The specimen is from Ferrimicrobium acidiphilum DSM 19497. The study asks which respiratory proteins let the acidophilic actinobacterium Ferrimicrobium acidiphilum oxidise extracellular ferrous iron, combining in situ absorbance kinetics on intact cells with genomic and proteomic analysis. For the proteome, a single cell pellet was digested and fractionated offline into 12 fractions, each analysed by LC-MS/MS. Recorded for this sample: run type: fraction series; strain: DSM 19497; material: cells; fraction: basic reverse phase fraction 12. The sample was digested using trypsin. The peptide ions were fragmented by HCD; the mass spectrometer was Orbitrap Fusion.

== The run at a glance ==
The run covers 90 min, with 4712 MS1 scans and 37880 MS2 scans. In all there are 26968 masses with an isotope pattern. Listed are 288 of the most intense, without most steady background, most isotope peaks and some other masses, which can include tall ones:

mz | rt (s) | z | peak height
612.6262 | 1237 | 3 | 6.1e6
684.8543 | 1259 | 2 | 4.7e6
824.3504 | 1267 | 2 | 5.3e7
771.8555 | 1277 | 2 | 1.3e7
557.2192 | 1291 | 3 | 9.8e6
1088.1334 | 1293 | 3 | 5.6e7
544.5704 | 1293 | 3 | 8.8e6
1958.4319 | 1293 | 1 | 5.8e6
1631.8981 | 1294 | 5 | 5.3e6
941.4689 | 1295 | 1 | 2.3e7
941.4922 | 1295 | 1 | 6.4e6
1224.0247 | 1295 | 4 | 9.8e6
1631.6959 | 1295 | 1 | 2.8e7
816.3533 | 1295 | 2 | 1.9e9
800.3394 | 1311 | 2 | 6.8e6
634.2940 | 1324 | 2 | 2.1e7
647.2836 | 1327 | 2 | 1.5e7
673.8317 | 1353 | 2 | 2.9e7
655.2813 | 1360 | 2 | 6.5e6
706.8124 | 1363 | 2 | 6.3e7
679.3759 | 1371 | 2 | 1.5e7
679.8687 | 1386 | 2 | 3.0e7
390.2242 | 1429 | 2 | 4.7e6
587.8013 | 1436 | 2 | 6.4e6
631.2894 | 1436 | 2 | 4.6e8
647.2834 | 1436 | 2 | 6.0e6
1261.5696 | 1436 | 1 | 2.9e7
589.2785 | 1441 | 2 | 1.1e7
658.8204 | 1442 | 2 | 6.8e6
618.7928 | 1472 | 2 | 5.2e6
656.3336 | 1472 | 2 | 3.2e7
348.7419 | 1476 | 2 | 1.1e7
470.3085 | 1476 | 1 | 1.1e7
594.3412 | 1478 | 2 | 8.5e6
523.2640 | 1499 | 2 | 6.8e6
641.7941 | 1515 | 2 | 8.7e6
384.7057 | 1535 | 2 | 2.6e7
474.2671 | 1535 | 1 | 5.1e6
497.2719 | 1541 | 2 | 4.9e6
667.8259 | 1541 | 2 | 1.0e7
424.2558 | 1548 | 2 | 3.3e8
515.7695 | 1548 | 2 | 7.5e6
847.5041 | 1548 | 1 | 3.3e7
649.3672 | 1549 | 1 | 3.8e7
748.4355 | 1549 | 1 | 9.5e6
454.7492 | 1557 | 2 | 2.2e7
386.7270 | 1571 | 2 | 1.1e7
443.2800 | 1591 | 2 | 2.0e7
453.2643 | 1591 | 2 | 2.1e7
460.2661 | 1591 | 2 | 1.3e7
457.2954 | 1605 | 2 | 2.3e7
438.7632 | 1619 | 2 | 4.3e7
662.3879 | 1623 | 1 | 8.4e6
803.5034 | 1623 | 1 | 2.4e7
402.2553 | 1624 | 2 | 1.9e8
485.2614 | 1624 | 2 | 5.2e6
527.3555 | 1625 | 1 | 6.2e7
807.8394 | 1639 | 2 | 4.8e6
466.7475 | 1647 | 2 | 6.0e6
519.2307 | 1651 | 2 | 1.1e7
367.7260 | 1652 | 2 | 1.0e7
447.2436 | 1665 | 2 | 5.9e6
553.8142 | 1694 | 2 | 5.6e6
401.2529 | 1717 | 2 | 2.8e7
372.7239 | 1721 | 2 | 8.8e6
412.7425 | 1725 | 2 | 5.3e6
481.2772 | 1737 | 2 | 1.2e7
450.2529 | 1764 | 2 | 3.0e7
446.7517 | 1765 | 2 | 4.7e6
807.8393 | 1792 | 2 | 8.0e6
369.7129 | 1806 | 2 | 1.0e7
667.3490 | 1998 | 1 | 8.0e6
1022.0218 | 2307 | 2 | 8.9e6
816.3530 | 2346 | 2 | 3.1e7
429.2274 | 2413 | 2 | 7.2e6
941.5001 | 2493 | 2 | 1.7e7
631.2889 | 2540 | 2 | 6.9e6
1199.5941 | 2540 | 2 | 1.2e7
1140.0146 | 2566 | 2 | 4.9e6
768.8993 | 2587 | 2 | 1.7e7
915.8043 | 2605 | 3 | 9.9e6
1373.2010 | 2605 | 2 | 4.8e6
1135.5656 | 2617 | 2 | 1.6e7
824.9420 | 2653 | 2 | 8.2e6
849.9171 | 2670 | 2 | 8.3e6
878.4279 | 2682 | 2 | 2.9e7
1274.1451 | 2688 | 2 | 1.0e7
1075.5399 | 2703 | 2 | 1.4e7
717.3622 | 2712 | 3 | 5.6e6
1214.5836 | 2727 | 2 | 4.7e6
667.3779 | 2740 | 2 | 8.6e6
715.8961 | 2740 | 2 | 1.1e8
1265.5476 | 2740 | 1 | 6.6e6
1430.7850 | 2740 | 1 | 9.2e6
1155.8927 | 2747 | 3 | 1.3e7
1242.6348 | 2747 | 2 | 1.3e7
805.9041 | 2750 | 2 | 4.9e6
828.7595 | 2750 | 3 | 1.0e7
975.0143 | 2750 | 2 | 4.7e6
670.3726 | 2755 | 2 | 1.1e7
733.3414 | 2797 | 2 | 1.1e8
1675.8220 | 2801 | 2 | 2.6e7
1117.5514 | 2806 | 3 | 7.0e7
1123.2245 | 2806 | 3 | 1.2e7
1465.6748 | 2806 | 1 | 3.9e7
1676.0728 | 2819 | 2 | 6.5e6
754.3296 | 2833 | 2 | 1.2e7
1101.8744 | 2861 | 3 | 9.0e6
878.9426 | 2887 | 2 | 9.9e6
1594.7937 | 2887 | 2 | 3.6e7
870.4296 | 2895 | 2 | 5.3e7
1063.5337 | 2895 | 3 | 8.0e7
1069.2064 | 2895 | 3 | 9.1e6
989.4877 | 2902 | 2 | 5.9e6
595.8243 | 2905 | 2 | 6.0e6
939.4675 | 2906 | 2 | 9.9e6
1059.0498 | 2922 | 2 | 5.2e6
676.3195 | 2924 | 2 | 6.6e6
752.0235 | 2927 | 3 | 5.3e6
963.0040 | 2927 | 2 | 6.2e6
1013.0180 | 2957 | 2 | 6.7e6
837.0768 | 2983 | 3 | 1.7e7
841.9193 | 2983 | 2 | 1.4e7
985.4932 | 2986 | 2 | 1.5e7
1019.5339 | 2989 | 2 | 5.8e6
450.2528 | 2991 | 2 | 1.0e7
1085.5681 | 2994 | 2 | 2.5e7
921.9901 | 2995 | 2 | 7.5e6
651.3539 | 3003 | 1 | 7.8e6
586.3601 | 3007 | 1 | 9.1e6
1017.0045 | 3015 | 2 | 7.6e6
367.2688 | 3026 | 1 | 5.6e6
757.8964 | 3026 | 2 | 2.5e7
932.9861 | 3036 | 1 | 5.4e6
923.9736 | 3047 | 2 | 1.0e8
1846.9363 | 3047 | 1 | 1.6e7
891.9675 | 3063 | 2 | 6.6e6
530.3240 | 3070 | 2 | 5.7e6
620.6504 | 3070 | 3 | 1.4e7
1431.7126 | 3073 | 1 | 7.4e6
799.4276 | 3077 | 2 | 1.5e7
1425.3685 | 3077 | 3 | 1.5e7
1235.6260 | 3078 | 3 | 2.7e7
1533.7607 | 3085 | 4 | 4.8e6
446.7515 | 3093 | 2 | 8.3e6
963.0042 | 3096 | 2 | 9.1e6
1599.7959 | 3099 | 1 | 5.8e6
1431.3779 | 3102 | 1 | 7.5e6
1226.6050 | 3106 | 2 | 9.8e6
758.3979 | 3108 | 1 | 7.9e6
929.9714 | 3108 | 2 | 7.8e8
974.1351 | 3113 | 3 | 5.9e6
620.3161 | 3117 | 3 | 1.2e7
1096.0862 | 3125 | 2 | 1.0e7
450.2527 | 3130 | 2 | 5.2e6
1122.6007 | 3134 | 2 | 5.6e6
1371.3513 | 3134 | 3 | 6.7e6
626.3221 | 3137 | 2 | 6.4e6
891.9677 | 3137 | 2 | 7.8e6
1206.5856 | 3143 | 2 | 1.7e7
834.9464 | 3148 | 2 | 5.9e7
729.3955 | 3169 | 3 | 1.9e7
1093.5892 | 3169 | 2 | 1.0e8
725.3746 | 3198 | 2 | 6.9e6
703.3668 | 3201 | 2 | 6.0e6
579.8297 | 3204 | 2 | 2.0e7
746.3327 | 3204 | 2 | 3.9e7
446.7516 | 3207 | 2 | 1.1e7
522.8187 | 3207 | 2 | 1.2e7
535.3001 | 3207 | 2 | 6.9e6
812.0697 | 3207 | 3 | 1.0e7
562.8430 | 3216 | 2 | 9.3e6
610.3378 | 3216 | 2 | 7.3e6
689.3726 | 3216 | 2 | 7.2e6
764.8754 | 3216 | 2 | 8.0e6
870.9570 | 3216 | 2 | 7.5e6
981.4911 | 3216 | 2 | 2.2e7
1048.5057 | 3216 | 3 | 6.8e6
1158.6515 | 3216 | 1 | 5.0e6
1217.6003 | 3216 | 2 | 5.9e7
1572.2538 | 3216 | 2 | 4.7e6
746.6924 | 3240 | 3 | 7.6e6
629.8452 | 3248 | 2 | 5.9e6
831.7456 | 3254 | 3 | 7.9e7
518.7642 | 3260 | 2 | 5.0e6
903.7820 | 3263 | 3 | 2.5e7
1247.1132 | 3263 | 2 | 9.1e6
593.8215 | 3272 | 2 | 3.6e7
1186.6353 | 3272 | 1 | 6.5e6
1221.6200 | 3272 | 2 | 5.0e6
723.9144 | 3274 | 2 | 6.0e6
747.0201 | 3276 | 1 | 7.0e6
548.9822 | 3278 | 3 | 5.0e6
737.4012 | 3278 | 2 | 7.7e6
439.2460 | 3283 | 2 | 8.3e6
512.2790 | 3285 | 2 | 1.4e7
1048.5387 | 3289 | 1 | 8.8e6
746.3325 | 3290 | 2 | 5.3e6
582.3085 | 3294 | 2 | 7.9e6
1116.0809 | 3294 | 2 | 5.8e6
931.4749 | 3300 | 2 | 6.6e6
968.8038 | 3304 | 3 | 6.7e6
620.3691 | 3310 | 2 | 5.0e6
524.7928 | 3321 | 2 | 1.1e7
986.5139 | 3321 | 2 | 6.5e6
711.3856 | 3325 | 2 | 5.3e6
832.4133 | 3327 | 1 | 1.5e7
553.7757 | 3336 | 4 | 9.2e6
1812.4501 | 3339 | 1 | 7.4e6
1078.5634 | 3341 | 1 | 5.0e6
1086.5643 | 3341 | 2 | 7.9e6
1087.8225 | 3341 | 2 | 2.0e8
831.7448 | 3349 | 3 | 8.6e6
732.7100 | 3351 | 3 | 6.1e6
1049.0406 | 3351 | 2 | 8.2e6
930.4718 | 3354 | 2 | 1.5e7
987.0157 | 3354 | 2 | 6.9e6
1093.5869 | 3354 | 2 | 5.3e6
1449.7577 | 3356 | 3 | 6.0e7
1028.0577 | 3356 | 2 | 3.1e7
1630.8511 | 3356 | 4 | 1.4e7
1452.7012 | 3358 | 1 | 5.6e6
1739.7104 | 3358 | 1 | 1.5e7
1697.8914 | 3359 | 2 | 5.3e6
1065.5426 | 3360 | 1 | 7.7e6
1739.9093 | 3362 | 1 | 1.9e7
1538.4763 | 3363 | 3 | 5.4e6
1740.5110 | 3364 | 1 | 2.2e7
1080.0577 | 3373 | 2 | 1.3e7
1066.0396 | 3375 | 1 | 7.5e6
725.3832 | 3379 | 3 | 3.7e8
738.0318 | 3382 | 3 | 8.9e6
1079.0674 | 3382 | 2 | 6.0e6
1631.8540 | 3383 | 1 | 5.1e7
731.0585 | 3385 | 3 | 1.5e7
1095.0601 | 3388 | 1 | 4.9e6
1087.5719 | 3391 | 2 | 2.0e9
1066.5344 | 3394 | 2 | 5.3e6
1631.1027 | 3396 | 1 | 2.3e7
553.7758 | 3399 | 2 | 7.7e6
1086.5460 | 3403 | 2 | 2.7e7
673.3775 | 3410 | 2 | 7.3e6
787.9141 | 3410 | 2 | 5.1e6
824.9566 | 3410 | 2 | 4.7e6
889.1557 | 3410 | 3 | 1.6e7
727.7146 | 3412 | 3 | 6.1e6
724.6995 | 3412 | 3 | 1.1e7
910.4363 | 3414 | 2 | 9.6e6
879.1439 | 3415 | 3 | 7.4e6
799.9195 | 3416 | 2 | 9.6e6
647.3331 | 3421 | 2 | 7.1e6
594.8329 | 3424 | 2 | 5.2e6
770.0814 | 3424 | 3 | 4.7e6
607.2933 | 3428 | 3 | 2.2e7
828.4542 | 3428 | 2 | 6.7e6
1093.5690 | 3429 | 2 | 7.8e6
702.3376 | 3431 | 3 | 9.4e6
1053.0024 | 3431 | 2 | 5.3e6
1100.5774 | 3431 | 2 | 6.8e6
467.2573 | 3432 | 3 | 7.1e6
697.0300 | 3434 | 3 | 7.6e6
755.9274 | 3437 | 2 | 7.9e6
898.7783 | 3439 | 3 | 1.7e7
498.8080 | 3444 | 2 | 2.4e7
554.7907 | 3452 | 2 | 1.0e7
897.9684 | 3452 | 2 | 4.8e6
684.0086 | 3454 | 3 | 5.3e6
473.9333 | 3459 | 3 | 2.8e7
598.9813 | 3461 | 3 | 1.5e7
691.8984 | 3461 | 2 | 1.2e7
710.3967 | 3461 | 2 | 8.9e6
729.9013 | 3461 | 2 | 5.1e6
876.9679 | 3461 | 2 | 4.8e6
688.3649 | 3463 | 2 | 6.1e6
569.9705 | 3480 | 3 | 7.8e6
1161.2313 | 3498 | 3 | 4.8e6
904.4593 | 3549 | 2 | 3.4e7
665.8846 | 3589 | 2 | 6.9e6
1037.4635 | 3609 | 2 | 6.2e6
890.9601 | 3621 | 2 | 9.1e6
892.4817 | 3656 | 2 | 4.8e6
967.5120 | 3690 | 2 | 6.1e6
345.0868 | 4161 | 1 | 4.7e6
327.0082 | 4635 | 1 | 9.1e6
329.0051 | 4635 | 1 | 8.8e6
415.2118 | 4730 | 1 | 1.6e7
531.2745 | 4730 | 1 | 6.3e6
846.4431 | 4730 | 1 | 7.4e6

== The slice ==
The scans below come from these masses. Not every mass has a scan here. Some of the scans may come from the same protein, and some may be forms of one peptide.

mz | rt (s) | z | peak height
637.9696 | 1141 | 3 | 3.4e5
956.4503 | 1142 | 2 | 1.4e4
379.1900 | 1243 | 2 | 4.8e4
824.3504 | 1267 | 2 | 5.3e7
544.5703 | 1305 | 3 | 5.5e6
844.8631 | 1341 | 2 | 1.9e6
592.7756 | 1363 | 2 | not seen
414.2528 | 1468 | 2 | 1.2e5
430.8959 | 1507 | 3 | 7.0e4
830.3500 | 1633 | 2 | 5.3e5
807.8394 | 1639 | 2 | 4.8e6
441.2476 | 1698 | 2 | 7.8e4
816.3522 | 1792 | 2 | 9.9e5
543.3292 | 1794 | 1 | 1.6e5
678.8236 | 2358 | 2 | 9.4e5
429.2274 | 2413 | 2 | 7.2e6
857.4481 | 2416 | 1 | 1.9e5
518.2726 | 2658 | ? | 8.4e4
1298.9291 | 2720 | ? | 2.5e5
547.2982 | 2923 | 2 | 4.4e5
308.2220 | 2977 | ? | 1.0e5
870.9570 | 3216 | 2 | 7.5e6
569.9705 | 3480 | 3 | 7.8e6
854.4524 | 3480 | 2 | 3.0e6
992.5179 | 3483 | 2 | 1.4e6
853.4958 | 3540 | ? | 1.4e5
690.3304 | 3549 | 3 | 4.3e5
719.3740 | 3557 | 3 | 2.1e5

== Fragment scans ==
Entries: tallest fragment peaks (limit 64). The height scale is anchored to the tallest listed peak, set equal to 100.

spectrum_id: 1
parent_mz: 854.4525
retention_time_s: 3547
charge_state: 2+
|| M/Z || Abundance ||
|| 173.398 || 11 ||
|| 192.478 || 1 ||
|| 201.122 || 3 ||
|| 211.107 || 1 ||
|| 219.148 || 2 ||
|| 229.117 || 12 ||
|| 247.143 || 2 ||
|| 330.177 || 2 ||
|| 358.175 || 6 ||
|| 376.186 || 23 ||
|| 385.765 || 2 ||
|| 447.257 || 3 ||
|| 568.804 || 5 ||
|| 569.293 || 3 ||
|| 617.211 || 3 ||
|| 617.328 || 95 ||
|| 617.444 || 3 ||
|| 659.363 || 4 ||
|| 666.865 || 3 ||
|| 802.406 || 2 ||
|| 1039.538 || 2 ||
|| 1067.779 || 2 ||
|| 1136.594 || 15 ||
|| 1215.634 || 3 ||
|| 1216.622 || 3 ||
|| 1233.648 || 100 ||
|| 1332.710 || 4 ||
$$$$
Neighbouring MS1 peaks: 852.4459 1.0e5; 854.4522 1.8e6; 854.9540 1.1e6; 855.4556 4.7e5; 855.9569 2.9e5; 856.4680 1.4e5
Best hit: EVFVPPSGHVAGVWAR
Match confidence: 90%
Peak annotations: {"a2": 201.122, "b2-H2O": 211.107, "int. VF-CO": 219.148, "b2": 229.117, "int. VF": 247.143, "b3-H2O": 358.175, "b3": 376.186, "y11²⁺": 568.804, "y12²⁺": 617.328, "y6": 659.363, "y13²⁺": 666.865, "y10": 1039.538, "y11": 1136.594, "y12-H2O": 1215.634, "y12-NH3": 1216.622, "y12": 1233.648, "y13": 1332.710}

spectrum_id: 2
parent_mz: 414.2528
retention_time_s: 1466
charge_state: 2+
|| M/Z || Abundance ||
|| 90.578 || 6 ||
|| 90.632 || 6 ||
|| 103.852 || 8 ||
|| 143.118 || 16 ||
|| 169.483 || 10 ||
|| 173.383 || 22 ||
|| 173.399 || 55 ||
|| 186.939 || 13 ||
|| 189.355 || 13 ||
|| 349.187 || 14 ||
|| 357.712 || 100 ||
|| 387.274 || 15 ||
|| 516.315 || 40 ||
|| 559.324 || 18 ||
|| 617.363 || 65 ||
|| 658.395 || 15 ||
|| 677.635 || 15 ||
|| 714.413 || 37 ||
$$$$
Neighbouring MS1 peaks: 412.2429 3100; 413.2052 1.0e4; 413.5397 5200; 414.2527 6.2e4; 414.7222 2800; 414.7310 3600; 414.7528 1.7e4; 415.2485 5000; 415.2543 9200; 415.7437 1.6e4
Best hit: LPTEVLR
Match confidence: 99%
Peak annotations: {"y6²⁺": 357.712, "y3": 387.274, "y4": 516.315, "y5": 617.363, "y6": 714.413}

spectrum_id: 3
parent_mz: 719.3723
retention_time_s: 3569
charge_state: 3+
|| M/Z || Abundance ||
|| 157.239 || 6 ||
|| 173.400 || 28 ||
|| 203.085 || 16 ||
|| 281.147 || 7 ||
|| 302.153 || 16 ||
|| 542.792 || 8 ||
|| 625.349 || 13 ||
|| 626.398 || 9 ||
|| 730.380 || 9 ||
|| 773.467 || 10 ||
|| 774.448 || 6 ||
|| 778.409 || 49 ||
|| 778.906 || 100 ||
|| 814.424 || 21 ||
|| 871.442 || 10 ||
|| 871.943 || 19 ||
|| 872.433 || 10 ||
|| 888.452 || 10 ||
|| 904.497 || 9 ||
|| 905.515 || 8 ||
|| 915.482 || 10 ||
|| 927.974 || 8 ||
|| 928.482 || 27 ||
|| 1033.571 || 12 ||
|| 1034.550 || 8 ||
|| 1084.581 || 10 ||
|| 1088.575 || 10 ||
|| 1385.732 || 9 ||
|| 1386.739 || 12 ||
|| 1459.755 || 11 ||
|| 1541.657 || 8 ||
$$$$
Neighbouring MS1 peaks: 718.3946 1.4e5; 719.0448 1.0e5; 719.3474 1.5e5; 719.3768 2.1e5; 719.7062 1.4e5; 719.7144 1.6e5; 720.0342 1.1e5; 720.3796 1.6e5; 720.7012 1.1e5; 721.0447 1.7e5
Best hit: MAVLDAPPGMSVQQIKEWR
Match confidence: 60%
Also possible: another sequence or form 40%
Peak annotations: {"b2": 203.085, "b3": 302.153, "y13²⁺": 778.409, "y15²⁺": 871.442, "y15²⁺ M+1": 871.943, "y16²⁺": 927.974}

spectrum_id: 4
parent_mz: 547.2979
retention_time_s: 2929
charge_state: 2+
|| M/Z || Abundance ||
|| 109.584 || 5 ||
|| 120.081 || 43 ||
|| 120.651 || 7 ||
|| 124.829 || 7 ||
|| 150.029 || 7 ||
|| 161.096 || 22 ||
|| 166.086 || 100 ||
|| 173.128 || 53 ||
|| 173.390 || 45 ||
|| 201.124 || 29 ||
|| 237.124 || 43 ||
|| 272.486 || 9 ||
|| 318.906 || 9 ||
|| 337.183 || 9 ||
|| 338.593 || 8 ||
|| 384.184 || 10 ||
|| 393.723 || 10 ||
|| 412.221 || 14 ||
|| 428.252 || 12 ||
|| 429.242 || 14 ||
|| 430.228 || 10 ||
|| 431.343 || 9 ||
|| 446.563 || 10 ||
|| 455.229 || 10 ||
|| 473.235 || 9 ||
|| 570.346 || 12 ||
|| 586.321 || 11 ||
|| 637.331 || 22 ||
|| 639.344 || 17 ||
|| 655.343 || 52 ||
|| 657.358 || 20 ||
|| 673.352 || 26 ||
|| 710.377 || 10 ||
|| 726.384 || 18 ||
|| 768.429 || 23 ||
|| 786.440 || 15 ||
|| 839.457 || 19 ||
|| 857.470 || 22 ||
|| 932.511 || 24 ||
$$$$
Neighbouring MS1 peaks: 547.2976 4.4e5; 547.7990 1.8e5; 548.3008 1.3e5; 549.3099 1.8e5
Best hit: SLSAAATAIAAF
Match confidence: 99%
Peak annotations: {"imm. F": 120.081, "y1": 166.086, "a2": 173.128, "b2": 201.124, "y2": 237.124, "b5-H2O": 412.221, "b5": 430.228, "b8-H2O": 655.343, "b8": 673.352, "b9-H2O": 768.429, "b9": 786.440, "b10-H2O": 839.457, "b10": 857.470}

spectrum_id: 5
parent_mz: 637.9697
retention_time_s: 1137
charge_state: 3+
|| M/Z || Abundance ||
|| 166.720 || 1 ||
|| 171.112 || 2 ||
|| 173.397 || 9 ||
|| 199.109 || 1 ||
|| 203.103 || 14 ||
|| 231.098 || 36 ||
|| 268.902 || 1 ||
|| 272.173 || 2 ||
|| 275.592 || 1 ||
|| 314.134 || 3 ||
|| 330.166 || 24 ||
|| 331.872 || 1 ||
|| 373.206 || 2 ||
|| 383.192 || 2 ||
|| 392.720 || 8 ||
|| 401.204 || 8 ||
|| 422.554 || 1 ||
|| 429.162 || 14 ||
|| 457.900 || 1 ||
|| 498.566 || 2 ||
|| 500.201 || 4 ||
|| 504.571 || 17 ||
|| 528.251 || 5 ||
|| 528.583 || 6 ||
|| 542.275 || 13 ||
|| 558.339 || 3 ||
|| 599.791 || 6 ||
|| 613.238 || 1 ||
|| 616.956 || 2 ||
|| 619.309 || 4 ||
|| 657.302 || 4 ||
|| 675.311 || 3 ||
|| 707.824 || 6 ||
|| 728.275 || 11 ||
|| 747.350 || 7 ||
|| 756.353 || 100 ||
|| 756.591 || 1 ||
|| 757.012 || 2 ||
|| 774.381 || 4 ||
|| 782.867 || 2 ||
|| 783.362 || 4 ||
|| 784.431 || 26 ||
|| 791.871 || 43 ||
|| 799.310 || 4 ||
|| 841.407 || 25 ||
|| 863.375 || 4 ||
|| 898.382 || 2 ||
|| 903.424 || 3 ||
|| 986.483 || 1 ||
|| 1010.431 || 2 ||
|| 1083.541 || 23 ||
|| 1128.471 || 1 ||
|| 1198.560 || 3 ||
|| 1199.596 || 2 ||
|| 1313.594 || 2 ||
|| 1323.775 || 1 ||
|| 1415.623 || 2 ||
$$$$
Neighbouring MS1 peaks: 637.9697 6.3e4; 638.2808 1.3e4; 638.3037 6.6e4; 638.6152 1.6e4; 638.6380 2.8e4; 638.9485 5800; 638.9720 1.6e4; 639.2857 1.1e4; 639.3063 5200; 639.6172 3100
Best hit: TEVAPTDDPSDPEGTKPR
Match confidence: 99%
Peak annotations: {"int. VA": 171.112, "int. PT": 199.109, "a2": 203.103, "b2": 231.098, "y2": 272.173, "int. PTD": 314.134, "b3": 330.166, "a4": 373.206, "b4-H2O": 383.192, "y7²⁺": 392.720, "b4": 401.204, "int. PTDD": 429.162, "y15³⁺": 528.251, "y15³⁺ M+1": 528.583, "y10²⁺": 542.275, "y5": 558.339, "y11²⁺": 599.791, "y12²⁺": 657.302, "y13²⁺": 707.824, "y14-H2O²⁺": 747.350, "y14²⁺": 756.353, "y15-H2O²⁺": 782.867, "y15-NH3²⁺": 783.362, "y7": 784.431, "y15²⁺": 791.871, "y16²⁺": 841.407, "y9": 986.483, "y10": 1083.541, "b11": 1128.471, "y11": 1198.560, "y12": 1313.594}

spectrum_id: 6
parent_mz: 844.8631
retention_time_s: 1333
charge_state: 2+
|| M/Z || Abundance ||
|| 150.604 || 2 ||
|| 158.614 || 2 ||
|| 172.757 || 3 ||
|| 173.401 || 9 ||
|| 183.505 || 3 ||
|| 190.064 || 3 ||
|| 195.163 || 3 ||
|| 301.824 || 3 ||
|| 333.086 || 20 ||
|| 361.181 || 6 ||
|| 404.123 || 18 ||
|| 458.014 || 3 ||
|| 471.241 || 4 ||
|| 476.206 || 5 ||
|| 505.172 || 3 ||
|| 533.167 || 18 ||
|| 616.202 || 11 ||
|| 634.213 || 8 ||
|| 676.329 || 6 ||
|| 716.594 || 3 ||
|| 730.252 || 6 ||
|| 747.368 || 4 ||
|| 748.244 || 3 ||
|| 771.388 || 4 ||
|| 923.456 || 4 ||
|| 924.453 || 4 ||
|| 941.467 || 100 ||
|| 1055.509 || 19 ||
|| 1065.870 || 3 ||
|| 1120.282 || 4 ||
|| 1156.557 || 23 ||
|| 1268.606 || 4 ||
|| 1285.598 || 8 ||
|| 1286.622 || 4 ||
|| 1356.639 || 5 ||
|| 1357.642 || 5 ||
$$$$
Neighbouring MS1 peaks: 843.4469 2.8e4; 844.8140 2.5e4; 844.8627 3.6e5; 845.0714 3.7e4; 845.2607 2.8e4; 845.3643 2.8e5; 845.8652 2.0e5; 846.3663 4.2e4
Best hit: [+57.0215]-C[+57.0215]DAETNPPASIDEGR
Match confidence: 75%
Also possible: another sequence or form 25%
Peak annotations: {"a1": 190.064, "b2": 333.086, "y3": 361.181, "b3": 404.123, "y9²⁺": 471.241, "y4": 476.206, "a4": 505.172, "b4": 533.167, "b5-H2O": 616.202, "b5": 634.213, "y6": 676.329, "b6-H2O": 730.252, "y7": 747.368, "y9-H2O": 923.456, "y9-H2O M+1": 924.453, "y9": 941.467, "y10": 1055.509, "y11": 1156.557, "y12": 1285.598, "y13": 1356.639, "y13 M+1": 1357.642}

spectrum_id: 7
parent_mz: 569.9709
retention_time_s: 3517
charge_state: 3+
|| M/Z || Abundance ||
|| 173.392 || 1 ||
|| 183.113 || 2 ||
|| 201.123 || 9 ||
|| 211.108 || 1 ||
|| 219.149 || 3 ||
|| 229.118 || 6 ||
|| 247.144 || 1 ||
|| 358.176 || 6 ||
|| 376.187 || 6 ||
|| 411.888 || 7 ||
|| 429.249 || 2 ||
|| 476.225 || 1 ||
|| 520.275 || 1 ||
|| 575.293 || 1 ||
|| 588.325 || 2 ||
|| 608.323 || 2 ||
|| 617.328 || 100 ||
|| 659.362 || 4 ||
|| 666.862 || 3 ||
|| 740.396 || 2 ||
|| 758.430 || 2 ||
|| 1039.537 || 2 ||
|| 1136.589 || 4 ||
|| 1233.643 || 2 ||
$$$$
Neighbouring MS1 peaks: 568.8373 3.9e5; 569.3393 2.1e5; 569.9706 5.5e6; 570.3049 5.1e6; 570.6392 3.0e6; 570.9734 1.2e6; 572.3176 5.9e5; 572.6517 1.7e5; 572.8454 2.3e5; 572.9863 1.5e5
Same neutral mass as scan 1, in a different charge state and at about the same time. Shared peaks include scan 1's b2, b3, y6, y10, y11, y12, y12²⁺ and y13²⁺.
Best hit: EVFVPPSGHVAGVWAR
Match confidence: 99%
Peak annotations: {"a2": 201.123, "b2-H2O": 211.108, "int. VF-CO": 219.149, "b2": 229.118, "int. VF": 247.144, "b3-H2O": 358.176, "b3": 376.187, "int. PPSGH": 476.225, "y10²⁺": 520.275, "int. PPSGHV": 575.293, "y5": 588.325, "y12-H2O²⁺": 608.323, "y12²⁺": 617.328, "y6": 659.362, "y13²⁺": 666.862, "y14²⁺": 740.396, "y7": 758.430, "y10": 1039.537, "y11": 1136.589, "y12": 1233.643}

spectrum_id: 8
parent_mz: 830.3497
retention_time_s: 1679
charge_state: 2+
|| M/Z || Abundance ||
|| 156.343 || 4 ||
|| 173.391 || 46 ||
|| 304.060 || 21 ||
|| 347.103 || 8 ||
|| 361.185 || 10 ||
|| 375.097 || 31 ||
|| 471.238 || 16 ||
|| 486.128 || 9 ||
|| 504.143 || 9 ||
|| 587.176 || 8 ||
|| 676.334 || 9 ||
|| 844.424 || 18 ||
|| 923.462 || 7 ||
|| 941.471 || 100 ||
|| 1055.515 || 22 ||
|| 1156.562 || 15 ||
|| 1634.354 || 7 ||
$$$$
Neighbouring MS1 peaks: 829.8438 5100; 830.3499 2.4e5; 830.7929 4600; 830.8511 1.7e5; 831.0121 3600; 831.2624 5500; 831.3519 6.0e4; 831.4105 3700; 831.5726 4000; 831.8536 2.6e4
Best hit: [+27.9949]-C[+57.0215]DAETNPPASIDEGR
Match confidence: 85%
Also possible: another sequence or form 15%
Peak annotations: {"b2": 304.060, "a3": 347.103, "y3": 361.185, "b3": 375.097, "y9²⁺": 471.238, "b4-H2O": 486.128, "b4": 504.143, "b5-H2O": 587.176, "y6": 676.334, "y8": 844.424, "y9-H2O": 923.462, "y9": 941.471, "y10": 1055.515, "y11": 1156.562}

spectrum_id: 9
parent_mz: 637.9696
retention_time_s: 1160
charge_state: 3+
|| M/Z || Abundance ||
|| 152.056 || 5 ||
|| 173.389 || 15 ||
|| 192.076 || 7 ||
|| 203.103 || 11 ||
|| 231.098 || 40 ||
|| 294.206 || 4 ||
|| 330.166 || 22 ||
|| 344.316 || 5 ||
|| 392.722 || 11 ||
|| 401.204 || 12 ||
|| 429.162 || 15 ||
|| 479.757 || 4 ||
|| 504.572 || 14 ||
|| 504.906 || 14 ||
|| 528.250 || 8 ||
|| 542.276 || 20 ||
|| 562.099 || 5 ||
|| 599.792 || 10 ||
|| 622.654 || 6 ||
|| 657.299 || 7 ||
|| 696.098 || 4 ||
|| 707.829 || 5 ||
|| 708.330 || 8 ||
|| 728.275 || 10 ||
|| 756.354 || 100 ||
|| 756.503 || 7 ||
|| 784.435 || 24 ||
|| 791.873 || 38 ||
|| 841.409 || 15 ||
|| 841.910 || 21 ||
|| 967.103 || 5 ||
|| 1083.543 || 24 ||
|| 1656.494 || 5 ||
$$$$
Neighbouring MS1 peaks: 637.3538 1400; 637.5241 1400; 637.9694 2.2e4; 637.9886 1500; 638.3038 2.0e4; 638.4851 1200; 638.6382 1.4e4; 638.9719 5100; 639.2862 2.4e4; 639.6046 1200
The same precursor as scan 5 and at about the same time. The peaks in common include that scan's y10²⁺, y11²⁺, y12²⁺, y13²⁺, y14²⁺, y15²⁺, y15³⁺ and y16²⁺.
Best hit: TEVAPTDDPSDPEGTKPR
Match confidence: 90%
Peak annotations: {"a2": 203.103, "b2": 231.098, "b3": 330.166, "y7²⁺": 392.722, "b4": 401.204, "int. PTDD": 429.162, "y15³⁺": 528.250, "y10²⁺": 542.276, "y11²⁺": 599.792, "y12²⁺": 657.299, "y13²⁺": 707.829, "y13²⁺ M+1": 708.330, "y14²⁺": 756.354, "y7": 784.435, "y15²⁺": 791.873, "y16²⁺": 841.409, "y16²⁺ M+1": 841.910, "y10": 1083.543}

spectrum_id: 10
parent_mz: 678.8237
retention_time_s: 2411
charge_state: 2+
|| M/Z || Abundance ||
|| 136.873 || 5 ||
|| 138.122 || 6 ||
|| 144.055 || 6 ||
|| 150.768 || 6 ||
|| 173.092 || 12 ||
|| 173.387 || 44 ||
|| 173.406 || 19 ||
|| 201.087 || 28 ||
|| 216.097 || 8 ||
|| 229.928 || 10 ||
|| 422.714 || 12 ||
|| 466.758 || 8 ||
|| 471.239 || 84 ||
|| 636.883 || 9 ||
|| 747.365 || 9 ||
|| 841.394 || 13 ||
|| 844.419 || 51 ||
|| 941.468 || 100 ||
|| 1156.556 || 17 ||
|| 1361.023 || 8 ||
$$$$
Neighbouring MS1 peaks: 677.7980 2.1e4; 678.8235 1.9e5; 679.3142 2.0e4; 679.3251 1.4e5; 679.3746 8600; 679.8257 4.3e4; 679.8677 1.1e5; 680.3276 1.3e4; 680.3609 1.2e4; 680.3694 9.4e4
Against scan 8, this peptide measures about 303.05 Da lighter. Recurring here: that scan's y8, y9, y9²⁺ and y11. Moved by the same mass: that scan's b4 to 201.087 (b2 here).
Best hit: AETNPPASIDEGR
Match confidence: 90%
Peak annotations: {"a2": 173.092, "b2": 201.087, "int. TN": 216.097, "y8²⁺": 422.714, "y9²⁺": 471.239, "y7": 747.365, "y8": 844.419, "y9": 941.468, "y11": 1156.556}

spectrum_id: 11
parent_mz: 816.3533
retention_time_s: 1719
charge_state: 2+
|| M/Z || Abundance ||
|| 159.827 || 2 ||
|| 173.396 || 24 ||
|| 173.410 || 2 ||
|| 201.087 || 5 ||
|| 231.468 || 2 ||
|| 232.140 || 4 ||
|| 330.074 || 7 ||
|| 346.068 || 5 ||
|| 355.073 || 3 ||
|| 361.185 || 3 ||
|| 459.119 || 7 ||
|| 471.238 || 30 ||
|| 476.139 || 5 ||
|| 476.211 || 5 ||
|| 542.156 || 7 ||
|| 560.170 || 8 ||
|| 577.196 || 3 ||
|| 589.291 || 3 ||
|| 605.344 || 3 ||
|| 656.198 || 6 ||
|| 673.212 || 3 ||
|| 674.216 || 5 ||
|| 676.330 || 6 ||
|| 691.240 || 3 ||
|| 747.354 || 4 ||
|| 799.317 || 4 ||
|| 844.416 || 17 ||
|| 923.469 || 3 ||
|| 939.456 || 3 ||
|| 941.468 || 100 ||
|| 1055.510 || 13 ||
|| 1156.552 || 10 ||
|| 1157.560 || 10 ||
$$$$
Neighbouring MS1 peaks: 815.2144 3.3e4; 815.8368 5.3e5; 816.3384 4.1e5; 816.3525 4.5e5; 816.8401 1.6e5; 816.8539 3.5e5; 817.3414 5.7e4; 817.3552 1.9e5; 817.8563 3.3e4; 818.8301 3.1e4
Compared with scan 8, the neutral mass is about 27.99 Da lighter. Shared peaks include scan 8's y3, y6, y8, y9, y9²⁺, y10 and y11. Shifted by that mass: that scan's b4 to 476.139.
Best hit: C[+57.0215]DAETNPPASIDEGR
Match confidence: 99%
Peak annotations: {"int. AE": 201.087, "y2": 232.140, "y3": 361.185, "y9²⁺": 471.238, "b4": 476.139, "y4": 476.211, "b5": 577.196, "y5": 589.291, "b6-H2O": 673.212, "b6-NH3": 674.216, "y6": 676.330, "b6": 691.240, "y7": 747.354, "y8": 844.416, "y9-H2O": 923.469, "y9": 941.468, "y10": 1055.510, "y11": 1156.552, "y11 M+1": 1157.560}

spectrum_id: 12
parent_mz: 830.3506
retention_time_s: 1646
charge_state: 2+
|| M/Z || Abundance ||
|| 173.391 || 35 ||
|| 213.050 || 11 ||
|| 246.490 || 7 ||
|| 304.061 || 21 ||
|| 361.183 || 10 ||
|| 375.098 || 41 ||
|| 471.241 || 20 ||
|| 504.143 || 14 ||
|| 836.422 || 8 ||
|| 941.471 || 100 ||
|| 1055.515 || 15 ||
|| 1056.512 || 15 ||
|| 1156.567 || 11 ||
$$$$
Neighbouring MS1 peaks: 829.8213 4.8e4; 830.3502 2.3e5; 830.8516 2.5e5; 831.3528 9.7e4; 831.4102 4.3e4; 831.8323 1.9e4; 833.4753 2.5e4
Best hit: [+27.9949]-C[+57.0215]DAETNPPASIDEGR
Match confidence: 40%
Also possible: another sequence or form 60%
Peak annotations: {"b2": 304.061, "y3": 361.183, "b3": 375.098, "y9²⁺": 471.241, "b4": 504.143, "y9": 941.471, "y10": 1055.515, "y10 M+1": 1056.512, "y11": 1156.567}

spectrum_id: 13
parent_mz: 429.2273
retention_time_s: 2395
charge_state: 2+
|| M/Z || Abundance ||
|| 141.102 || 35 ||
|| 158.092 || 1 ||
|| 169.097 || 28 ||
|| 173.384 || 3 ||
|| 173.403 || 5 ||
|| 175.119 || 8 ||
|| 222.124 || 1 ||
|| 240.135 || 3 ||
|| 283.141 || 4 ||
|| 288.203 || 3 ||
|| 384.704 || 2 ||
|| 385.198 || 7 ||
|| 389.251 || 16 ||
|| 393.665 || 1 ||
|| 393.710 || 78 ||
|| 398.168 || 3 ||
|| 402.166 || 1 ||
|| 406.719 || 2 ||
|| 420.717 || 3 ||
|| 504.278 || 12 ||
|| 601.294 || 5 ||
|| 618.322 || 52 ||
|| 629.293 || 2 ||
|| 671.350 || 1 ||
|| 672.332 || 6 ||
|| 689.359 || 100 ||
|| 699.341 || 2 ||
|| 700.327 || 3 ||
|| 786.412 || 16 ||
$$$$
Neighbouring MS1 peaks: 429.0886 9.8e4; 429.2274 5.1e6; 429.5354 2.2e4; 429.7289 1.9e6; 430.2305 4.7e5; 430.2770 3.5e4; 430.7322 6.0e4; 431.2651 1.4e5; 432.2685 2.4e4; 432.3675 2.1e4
Best hit: APANDTIR
Match confidence: 99%
Peak annotations: {"a2": 141.102, "y1-NH3": 158.092, "b2": 169.097, "y1": 175.119, "b3-H2O": 222.124, "b3": 240.135, "int. PAN": 283.141, "y2": 288.203, "y7-H2O²⁺": 384.704, "y7-NH3²⁺": 385.198, "y3": 389.251, "y7²⁺": 393.710, "int. PAND": 398.168, "int. ANDT": 402.166, "parent-NH3²⁺": 420.717, "y4": 504.278, "y5-NH3": 601.294, "y5": 618.322, "y6-H2O": 671.350, "y6-NH3": 672.332, "y6": 689.359, "y7": 786.412}

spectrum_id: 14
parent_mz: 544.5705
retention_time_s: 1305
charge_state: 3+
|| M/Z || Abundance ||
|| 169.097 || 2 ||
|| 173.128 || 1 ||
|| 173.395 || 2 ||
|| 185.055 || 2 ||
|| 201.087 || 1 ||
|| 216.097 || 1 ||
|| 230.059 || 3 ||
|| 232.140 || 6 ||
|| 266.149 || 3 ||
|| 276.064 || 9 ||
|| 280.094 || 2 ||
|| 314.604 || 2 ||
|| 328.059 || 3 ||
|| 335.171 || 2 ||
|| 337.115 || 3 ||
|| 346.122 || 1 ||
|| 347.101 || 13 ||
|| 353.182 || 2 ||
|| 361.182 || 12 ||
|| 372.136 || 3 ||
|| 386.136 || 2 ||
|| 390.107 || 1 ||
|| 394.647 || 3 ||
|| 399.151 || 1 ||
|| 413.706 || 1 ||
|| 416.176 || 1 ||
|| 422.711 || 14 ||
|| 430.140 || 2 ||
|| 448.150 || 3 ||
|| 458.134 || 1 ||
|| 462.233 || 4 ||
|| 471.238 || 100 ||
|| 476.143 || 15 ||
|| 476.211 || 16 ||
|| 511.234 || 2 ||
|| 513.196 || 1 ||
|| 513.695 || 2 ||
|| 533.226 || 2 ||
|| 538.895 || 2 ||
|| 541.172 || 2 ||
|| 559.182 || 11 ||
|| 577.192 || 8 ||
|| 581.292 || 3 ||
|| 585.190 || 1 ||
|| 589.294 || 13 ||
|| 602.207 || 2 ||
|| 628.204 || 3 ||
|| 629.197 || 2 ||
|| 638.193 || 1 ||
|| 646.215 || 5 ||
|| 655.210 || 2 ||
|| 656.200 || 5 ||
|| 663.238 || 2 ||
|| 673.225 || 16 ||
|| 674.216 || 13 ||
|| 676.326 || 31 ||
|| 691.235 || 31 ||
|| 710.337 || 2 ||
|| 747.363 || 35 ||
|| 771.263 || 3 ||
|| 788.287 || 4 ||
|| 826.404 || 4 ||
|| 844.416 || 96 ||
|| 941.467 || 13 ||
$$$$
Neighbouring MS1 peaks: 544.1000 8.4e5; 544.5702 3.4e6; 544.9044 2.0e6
Same neutral mass as scan 11, in a different charge state, but 7 min earlier. Shared peaks include scan 11's y3, y4, y5, y6, y7, y8, y9 and y9²⁺.
Best hit: C[+57.0215]DAETNPPASIDEGR
Match confidence: 99%
Peak annotations: {"int. PA": 169.097, "int. AE": 201.087, "int. TN": 216.097, "y2": 232.140, "int. PPA": 266.149, "b2": 276.064, "b3": 347.101, "int. PPAS": 353.182, "y3": 361.182, "y8-H2O²⁺": 413.706, "int. AETN": 416.176, "y8²⁺": 422.711, "a4": 448.150, "b4-H2O": 458.134, "y9-H2O²⁺": 462.233, "y9²⁺": 471.238, "b4": 476.143, "y4": 476.211, "parent-NH3³⁺": 538.895, "b5-H2O": 559.182, "b5": 577.192, "int. PPASID": 581.292, "y5": 589.294, "a6": 663.238, "b6-H2O": 673.225, "y6": 676.326, "b6": 691.235, "y7": 747.363, "b7-NH3": 771.263, "b7": 788.287, "y8-H2O": 826.404, "y8": 844.416, "y9": 941.467}

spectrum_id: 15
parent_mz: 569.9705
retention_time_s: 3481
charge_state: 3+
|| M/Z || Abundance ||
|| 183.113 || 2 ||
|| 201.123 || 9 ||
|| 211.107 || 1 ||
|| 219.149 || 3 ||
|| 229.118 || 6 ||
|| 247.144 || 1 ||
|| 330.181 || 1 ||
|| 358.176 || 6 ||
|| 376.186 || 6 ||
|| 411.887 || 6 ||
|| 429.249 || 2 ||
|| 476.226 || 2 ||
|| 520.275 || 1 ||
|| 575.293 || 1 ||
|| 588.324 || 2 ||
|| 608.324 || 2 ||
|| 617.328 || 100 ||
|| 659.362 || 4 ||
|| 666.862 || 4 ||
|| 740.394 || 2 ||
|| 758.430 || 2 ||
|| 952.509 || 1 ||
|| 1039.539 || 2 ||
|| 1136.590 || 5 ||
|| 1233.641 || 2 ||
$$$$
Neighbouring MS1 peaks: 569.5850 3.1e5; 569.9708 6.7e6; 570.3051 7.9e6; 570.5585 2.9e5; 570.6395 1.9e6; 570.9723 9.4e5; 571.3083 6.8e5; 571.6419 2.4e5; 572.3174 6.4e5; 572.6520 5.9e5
The same neutral mass as scan 1, in a different charge state. Shared peaks include scan 1's b2, b3, y6, y10, y11, y12, y12²⁺ and y13²⁺.
Best hit: EVFVPPSGHVAGVWAR
Match confidence: 99%
Peak annotations: {"a2": 201.123, "b2-H2O": 211.107, "int. VF-CO": 219.149, "b2": 229.118, "int. VF": 247.144, "y6²⁺": 330.181, "b3-H2O": 358.176, "b3": 376.186, "int. PPSGH": 476.226, "y10²⁺": 520.275, "int. PPSGHV": 575.293, "y5": 588.324, "y12-H2O²⁺": 608.324, "y12²⁺": 617.328, "y6": 659.362, "y13²⁺": 666.862, "y14²⁺": 740.394, "y7": 758.430, "y9": 952.509, "y10": 1039.539, "y11": 1136.590, "y12": 1233.641}

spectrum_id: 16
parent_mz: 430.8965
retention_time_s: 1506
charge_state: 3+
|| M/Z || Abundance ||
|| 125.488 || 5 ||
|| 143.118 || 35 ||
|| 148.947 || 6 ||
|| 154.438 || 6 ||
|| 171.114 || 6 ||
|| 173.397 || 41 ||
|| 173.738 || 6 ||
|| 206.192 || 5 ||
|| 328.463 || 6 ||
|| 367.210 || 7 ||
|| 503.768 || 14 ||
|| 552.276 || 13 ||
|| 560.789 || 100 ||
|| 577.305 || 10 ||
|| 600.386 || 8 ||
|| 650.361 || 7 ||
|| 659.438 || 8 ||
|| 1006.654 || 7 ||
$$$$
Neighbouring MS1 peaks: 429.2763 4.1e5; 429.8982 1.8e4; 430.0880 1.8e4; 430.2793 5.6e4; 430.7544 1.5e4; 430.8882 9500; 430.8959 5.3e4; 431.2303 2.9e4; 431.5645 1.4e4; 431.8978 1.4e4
Best hit: GINC[+57.0215]IRPFGTR
Match confidence: 85%
Also possible: another sequence or form 15%
Peak annotations: {"a2": 143.118, "b2": 171.114, "y6²⁺": 367.210, "y8²⁺": 503.768, "y9-NH3²⁺": 552.276, "y9²⁺": 560.789, "y5": 577.305}

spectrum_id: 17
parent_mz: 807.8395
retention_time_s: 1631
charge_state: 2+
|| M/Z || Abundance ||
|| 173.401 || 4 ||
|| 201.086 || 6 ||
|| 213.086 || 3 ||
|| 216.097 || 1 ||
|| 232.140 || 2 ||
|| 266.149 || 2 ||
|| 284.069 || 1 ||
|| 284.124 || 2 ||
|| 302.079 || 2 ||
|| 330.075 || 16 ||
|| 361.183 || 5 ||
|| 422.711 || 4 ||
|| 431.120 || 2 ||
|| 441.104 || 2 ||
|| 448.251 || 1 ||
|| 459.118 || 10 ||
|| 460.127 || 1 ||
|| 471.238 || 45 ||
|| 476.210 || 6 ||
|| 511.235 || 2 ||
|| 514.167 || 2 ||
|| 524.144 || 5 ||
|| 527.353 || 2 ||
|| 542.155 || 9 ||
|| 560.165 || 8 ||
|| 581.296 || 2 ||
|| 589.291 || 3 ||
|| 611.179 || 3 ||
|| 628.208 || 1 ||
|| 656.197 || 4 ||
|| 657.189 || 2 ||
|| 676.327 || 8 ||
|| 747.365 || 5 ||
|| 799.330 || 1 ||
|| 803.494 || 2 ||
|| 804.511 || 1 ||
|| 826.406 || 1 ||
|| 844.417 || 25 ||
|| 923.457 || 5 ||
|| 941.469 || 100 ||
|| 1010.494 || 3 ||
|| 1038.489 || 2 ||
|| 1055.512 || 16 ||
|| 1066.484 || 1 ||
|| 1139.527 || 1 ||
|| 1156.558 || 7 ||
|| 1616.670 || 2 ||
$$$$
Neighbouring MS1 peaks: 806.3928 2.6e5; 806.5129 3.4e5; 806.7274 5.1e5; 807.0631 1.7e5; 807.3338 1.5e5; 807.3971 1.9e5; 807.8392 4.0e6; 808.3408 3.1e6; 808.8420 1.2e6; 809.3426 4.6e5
Compared with scan 14, the neutral mass is about 17.03 Da lighter. Shared peaks include that scan's y4, y5, y6, y7, y8, y8²⁺, y9 and y9²⁺. Moved by the same mass: that scan's b3 to 330.075, b4 to 459.118, b5 to 560.165.
Best hit: C[+39.9949]DAETNPPASIDEGR
Match confidence: 70%
Also possible: another sequence or form 30%
Peak annotations: {"int. AE": 201.086, "int. TN": 216.097, "y2": 232.140, "int. PPA": 266.149, "a3": 302.079, "b3": 330.075, "y3": 361.183, "y8²⁺": 422.711, "a4": 431.120, "b4-H2O": 441.104, "b4": 459.118, "y9²⁺": 471.238, "y4": 476.210, "b5-H2O": 542.155, "b5": 560.165, "int. PPASID": 581.296, "y5": 589.291, "b6-H2O": 656.197, "y6": 676.327, "y7": 747.365, "parent-NH3²⁺": 799.330, "y8-H2O": 826.406, "y8": 844.417, "y9-H2O": 923.457, "y9": 941.469, "y10-NH3": 1038.489, "y10": 1055.512, "y11-NH3": 1139.527, "y11": 1156.558}

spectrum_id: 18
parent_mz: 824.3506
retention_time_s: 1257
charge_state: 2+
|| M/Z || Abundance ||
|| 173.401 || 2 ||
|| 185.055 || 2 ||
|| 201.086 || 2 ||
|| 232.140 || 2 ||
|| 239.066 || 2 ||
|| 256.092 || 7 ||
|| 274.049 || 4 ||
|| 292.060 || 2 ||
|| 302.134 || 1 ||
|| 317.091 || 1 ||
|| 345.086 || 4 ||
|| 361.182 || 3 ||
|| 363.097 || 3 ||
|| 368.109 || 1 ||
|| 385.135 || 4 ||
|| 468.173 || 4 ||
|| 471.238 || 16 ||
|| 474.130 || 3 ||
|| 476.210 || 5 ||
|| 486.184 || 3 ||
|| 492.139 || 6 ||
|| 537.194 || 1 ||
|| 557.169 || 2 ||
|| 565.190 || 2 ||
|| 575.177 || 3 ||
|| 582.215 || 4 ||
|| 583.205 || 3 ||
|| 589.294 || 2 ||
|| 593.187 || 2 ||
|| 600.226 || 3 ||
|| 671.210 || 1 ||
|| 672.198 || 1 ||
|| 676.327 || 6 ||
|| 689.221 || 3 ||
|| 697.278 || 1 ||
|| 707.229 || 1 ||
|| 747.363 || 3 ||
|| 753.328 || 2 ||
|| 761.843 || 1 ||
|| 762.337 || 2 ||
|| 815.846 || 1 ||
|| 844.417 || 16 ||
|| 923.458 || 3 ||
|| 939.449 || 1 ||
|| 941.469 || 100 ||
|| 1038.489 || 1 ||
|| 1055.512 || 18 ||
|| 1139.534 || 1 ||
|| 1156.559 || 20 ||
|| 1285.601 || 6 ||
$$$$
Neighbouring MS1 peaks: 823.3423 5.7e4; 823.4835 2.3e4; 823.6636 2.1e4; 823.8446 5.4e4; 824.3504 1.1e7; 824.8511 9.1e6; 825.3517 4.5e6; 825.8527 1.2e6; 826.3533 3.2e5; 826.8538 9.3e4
Best hit: unknown

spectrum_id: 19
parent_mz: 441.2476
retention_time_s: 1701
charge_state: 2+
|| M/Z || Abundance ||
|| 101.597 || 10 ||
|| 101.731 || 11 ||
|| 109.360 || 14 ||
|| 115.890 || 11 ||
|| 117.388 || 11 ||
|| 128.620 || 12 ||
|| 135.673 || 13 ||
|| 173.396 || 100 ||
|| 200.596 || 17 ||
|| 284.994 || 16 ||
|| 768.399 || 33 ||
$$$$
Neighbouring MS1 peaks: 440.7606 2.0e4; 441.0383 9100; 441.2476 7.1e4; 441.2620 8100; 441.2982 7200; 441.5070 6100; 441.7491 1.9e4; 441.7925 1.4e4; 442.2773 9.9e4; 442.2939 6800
Best hit: IADIFFR
Match confidence: 50%
Also possible: another sequence or form 50%
Peak annotations: {"y6": 768.399}

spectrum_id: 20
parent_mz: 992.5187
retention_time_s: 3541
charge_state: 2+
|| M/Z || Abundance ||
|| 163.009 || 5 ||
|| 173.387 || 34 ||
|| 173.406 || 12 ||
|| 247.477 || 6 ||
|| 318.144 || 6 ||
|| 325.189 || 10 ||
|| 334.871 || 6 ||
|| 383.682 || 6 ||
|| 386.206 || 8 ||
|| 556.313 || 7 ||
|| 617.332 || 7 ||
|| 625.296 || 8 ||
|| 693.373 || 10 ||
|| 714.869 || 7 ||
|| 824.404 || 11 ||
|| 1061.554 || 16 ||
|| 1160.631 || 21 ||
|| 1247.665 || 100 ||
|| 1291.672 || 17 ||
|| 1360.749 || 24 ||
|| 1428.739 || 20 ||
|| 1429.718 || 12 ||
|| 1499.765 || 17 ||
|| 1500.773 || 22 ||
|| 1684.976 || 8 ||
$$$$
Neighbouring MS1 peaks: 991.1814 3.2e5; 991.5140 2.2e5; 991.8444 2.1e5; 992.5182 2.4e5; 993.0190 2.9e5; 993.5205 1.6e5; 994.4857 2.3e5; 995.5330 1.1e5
Best hit: SANLVAHMVSTQ[+0.9840]GAAGSIIR
Match confidence: 75%
Also possible: another sequence or form 25%
Peak annotations: {"b4": 386.206, "b6": 556.313, "b7": 693.373, "y14²⁺": 714.869, "b8": 824.404, "y11": 1061.554, "y12": 1160.631, "y13": 1291.672, "y14": 1428.739, "y15": 1499.765, "y15 M+1": 1500.773}

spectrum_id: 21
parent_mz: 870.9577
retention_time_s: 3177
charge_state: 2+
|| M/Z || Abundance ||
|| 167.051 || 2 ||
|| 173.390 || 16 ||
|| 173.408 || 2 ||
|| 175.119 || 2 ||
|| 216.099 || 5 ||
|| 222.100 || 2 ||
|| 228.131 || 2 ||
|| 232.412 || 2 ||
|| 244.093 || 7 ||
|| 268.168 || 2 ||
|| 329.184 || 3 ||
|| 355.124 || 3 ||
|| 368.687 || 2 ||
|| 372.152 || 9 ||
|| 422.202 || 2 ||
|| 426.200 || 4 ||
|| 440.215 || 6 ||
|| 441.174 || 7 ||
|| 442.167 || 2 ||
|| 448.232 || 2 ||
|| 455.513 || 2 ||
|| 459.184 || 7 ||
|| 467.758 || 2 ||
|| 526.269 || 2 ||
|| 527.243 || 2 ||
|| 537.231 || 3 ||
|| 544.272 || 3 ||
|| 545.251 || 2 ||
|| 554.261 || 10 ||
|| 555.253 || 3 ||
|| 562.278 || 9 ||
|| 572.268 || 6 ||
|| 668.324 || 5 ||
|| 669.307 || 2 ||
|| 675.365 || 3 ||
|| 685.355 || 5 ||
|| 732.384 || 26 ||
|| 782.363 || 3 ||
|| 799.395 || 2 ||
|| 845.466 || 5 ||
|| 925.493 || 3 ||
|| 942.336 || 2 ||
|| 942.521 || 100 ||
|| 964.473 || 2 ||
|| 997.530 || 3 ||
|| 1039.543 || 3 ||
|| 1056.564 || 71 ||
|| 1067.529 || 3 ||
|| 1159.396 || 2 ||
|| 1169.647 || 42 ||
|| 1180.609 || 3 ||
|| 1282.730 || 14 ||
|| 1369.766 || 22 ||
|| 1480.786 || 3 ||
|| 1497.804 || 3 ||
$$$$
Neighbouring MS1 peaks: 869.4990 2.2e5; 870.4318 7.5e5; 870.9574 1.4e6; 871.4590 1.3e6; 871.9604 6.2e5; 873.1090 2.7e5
Best hit: NEQSLLNPIGINC[+57.0215]IR
Match confidence: 99%
Peak annotations: {"y1": 175.119, "a2": 216.099, "b2": 244.093, "int. PIG": 268.168, "int. QSL": 329.184, "b3-NH3": 355.124, "b3": 372.152, "b4-H2O": 441.174, "y3": 448.232, "b4": 459.184, "a5": 544.272, "y4-NH3": 545.251, "b5-H2O": 554.261, "y4": 562.278, "b5": 572.268, "b6-NH3": 668.324, "y5": 675.365, "b6": 685.355, "y6": 732.384, "b7-NH3": 782.363, "b7": 799.395, "y7": 845.466, "y8-NH3": 925.493, "y8": 942.521, "y9-NH3": 1039.543, "y9": 1056.564, "y10": 1169.647, "y11": 1282.730, "y12": 1369.766, "y13-NH3": 1480.786}

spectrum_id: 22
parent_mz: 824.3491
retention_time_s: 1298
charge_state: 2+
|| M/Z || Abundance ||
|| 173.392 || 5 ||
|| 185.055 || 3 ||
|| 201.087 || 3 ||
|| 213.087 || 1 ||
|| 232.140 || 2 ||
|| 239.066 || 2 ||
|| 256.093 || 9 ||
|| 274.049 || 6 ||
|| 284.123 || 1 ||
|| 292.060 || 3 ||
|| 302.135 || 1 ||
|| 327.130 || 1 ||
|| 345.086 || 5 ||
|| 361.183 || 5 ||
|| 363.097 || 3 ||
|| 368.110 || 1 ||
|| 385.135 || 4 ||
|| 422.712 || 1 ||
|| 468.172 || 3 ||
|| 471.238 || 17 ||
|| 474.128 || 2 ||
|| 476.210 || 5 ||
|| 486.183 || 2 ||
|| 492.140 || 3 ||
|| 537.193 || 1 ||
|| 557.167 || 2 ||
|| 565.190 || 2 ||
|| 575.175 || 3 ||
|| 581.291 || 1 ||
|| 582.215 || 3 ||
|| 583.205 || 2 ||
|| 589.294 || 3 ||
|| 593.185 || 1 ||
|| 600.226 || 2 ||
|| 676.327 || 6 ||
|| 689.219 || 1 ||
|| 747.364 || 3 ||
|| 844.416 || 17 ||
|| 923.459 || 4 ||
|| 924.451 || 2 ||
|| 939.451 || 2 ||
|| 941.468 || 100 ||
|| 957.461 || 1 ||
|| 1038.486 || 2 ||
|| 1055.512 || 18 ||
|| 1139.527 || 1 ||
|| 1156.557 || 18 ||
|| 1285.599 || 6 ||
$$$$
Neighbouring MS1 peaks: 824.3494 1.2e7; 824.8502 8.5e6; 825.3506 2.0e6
Best hit: not identified

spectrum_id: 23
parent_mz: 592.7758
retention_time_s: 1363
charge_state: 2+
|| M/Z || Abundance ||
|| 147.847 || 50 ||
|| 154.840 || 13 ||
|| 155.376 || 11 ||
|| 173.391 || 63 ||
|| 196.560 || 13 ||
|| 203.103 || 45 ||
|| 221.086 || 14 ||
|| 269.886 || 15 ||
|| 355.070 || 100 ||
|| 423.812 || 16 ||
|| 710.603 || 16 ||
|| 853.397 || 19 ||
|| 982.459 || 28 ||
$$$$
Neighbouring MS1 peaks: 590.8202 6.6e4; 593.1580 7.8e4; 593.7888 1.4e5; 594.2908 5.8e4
Best hit: IPNTEPSNEPS
Match confidence: 60%
Also possible: another sequence or form 40%
Peak annotations: {"y2": 203.103, "b8": 853.397, "b9": 982.459}

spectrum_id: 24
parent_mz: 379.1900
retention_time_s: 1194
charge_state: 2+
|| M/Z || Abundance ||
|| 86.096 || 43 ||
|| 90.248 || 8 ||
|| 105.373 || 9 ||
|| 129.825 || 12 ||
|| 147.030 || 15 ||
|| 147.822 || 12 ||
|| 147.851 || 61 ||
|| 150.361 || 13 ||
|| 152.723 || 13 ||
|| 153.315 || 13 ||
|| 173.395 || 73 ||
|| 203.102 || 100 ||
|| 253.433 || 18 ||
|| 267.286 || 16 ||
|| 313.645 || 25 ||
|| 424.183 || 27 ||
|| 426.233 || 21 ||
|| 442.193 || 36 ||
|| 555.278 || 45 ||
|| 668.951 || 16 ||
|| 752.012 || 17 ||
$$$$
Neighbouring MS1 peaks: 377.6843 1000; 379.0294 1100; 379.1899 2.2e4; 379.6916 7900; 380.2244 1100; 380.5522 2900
Best hit: no reliable match

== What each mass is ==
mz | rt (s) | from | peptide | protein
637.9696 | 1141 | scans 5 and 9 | TEVAPTDDPSDPEGTKPR | Phage tail sheath protein (A0A0D8FR14)
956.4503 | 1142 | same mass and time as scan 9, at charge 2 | TEVAPTDDPSDPEGTKPR | Phage tail sheath protein (A0A0D8FR14)
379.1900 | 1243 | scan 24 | unknown | -
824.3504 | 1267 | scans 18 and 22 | unknown | -
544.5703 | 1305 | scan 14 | C[+57.0215]DAETNPPASIDEGR | Phage tail sheath protein (A0A0D8FR14)
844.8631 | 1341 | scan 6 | [+57.0215]-C[+57.0215]DAETNPPASIDEGR (uncertain) | Phage tail sheath protein (A0A0D8FR14), if the peptide is right
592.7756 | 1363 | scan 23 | IPNTEPSNEPS (uncertain) | Phage tail sheath protein (A0A0D8FR14), if the peptide is right
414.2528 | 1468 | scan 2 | LPTEVLR | DUF4232 domain-containing protein (A0A0D8FYV9)
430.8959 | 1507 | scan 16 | GINC[+57.0215]IRPFGTR | Phage tail sheath protein (A0A0D8FR14)
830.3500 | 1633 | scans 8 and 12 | [+27.9949]-C[+57.0215]DAETNPPASIDEGR | Phage tail sheath protein (A0A0D8FR14)
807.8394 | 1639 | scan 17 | C[+39.9949]DAETNPPASIDEGR (uncertain) | Phage tail sheath protein (A0A0D8FR14), if the peptide is right
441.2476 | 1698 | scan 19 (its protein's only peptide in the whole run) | IADIFFR (uncertain) | Acetyltransferase (GNAT) family protein (A0A0D8FYW7), if the peptide is right (rests on one peptide)
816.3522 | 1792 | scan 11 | C[+57.0215]DAETNPPASIDEGR | Phage tail sheath protein (A0A0D8FR14)
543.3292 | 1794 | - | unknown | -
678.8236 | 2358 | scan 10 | AETNPPASIDEGR | Phage tail sheath protein (A0A0D8FR14)
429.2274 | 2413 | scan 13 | APANDTIR | Phage tail sheath protein (A0A0D8FR14)
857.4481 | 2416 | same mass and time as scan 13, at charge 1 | APANDTIR | Phage tail sheath protein (A0A0D8FR14)
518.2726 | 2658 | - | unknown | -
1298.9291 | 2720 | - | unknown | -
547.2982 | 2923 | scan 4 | SLSAAATAIAAF | Phage tail sheath protein (A0A0D8FR14)
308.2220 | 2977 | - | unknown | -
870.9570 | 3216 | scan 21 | NEQSLLNPIGINC[+57.0215]IR | Phage tail sheath protein (A0A0D8FR14)
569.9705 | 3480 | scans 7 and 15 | EVFVPPSGHVAGVWAR | Phage tail sheath protein (A0A0D8FR14)
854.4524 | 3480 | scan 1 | EVFVPPSGHVAGVWAR | Phage tail sheath protein (A0A0D8FR14)
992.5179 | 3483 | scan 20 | SANLVAHMVSTQ[+0.9840]GAAGSIIR (uncertain) | DUF4232 domain-containing protein (A0A0D8FYV9), if the peptide is right
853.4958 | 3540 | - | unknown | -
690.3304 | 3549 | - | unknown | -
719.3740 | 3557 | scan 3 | MAVLDAPPGMSVQQIKEWR (uncertain) | Phage tail sheath protein (A0A0D8FR14), if the peptide is right

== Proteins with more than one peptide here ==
- Scans 1, 4, 5, 7, 8, 9, 10, 11, 13, 14, 15, 16 and 21: 8 peptides of Phage tail sheath protein (FEAC_28460, A0A0D8FR14). These scans cover residues 20-31, 35-52, 334-349, 359-366, 378-397 and 479-493 of its 521 residues. Scans 3, 6, 12, 17 and 23 may belong here too.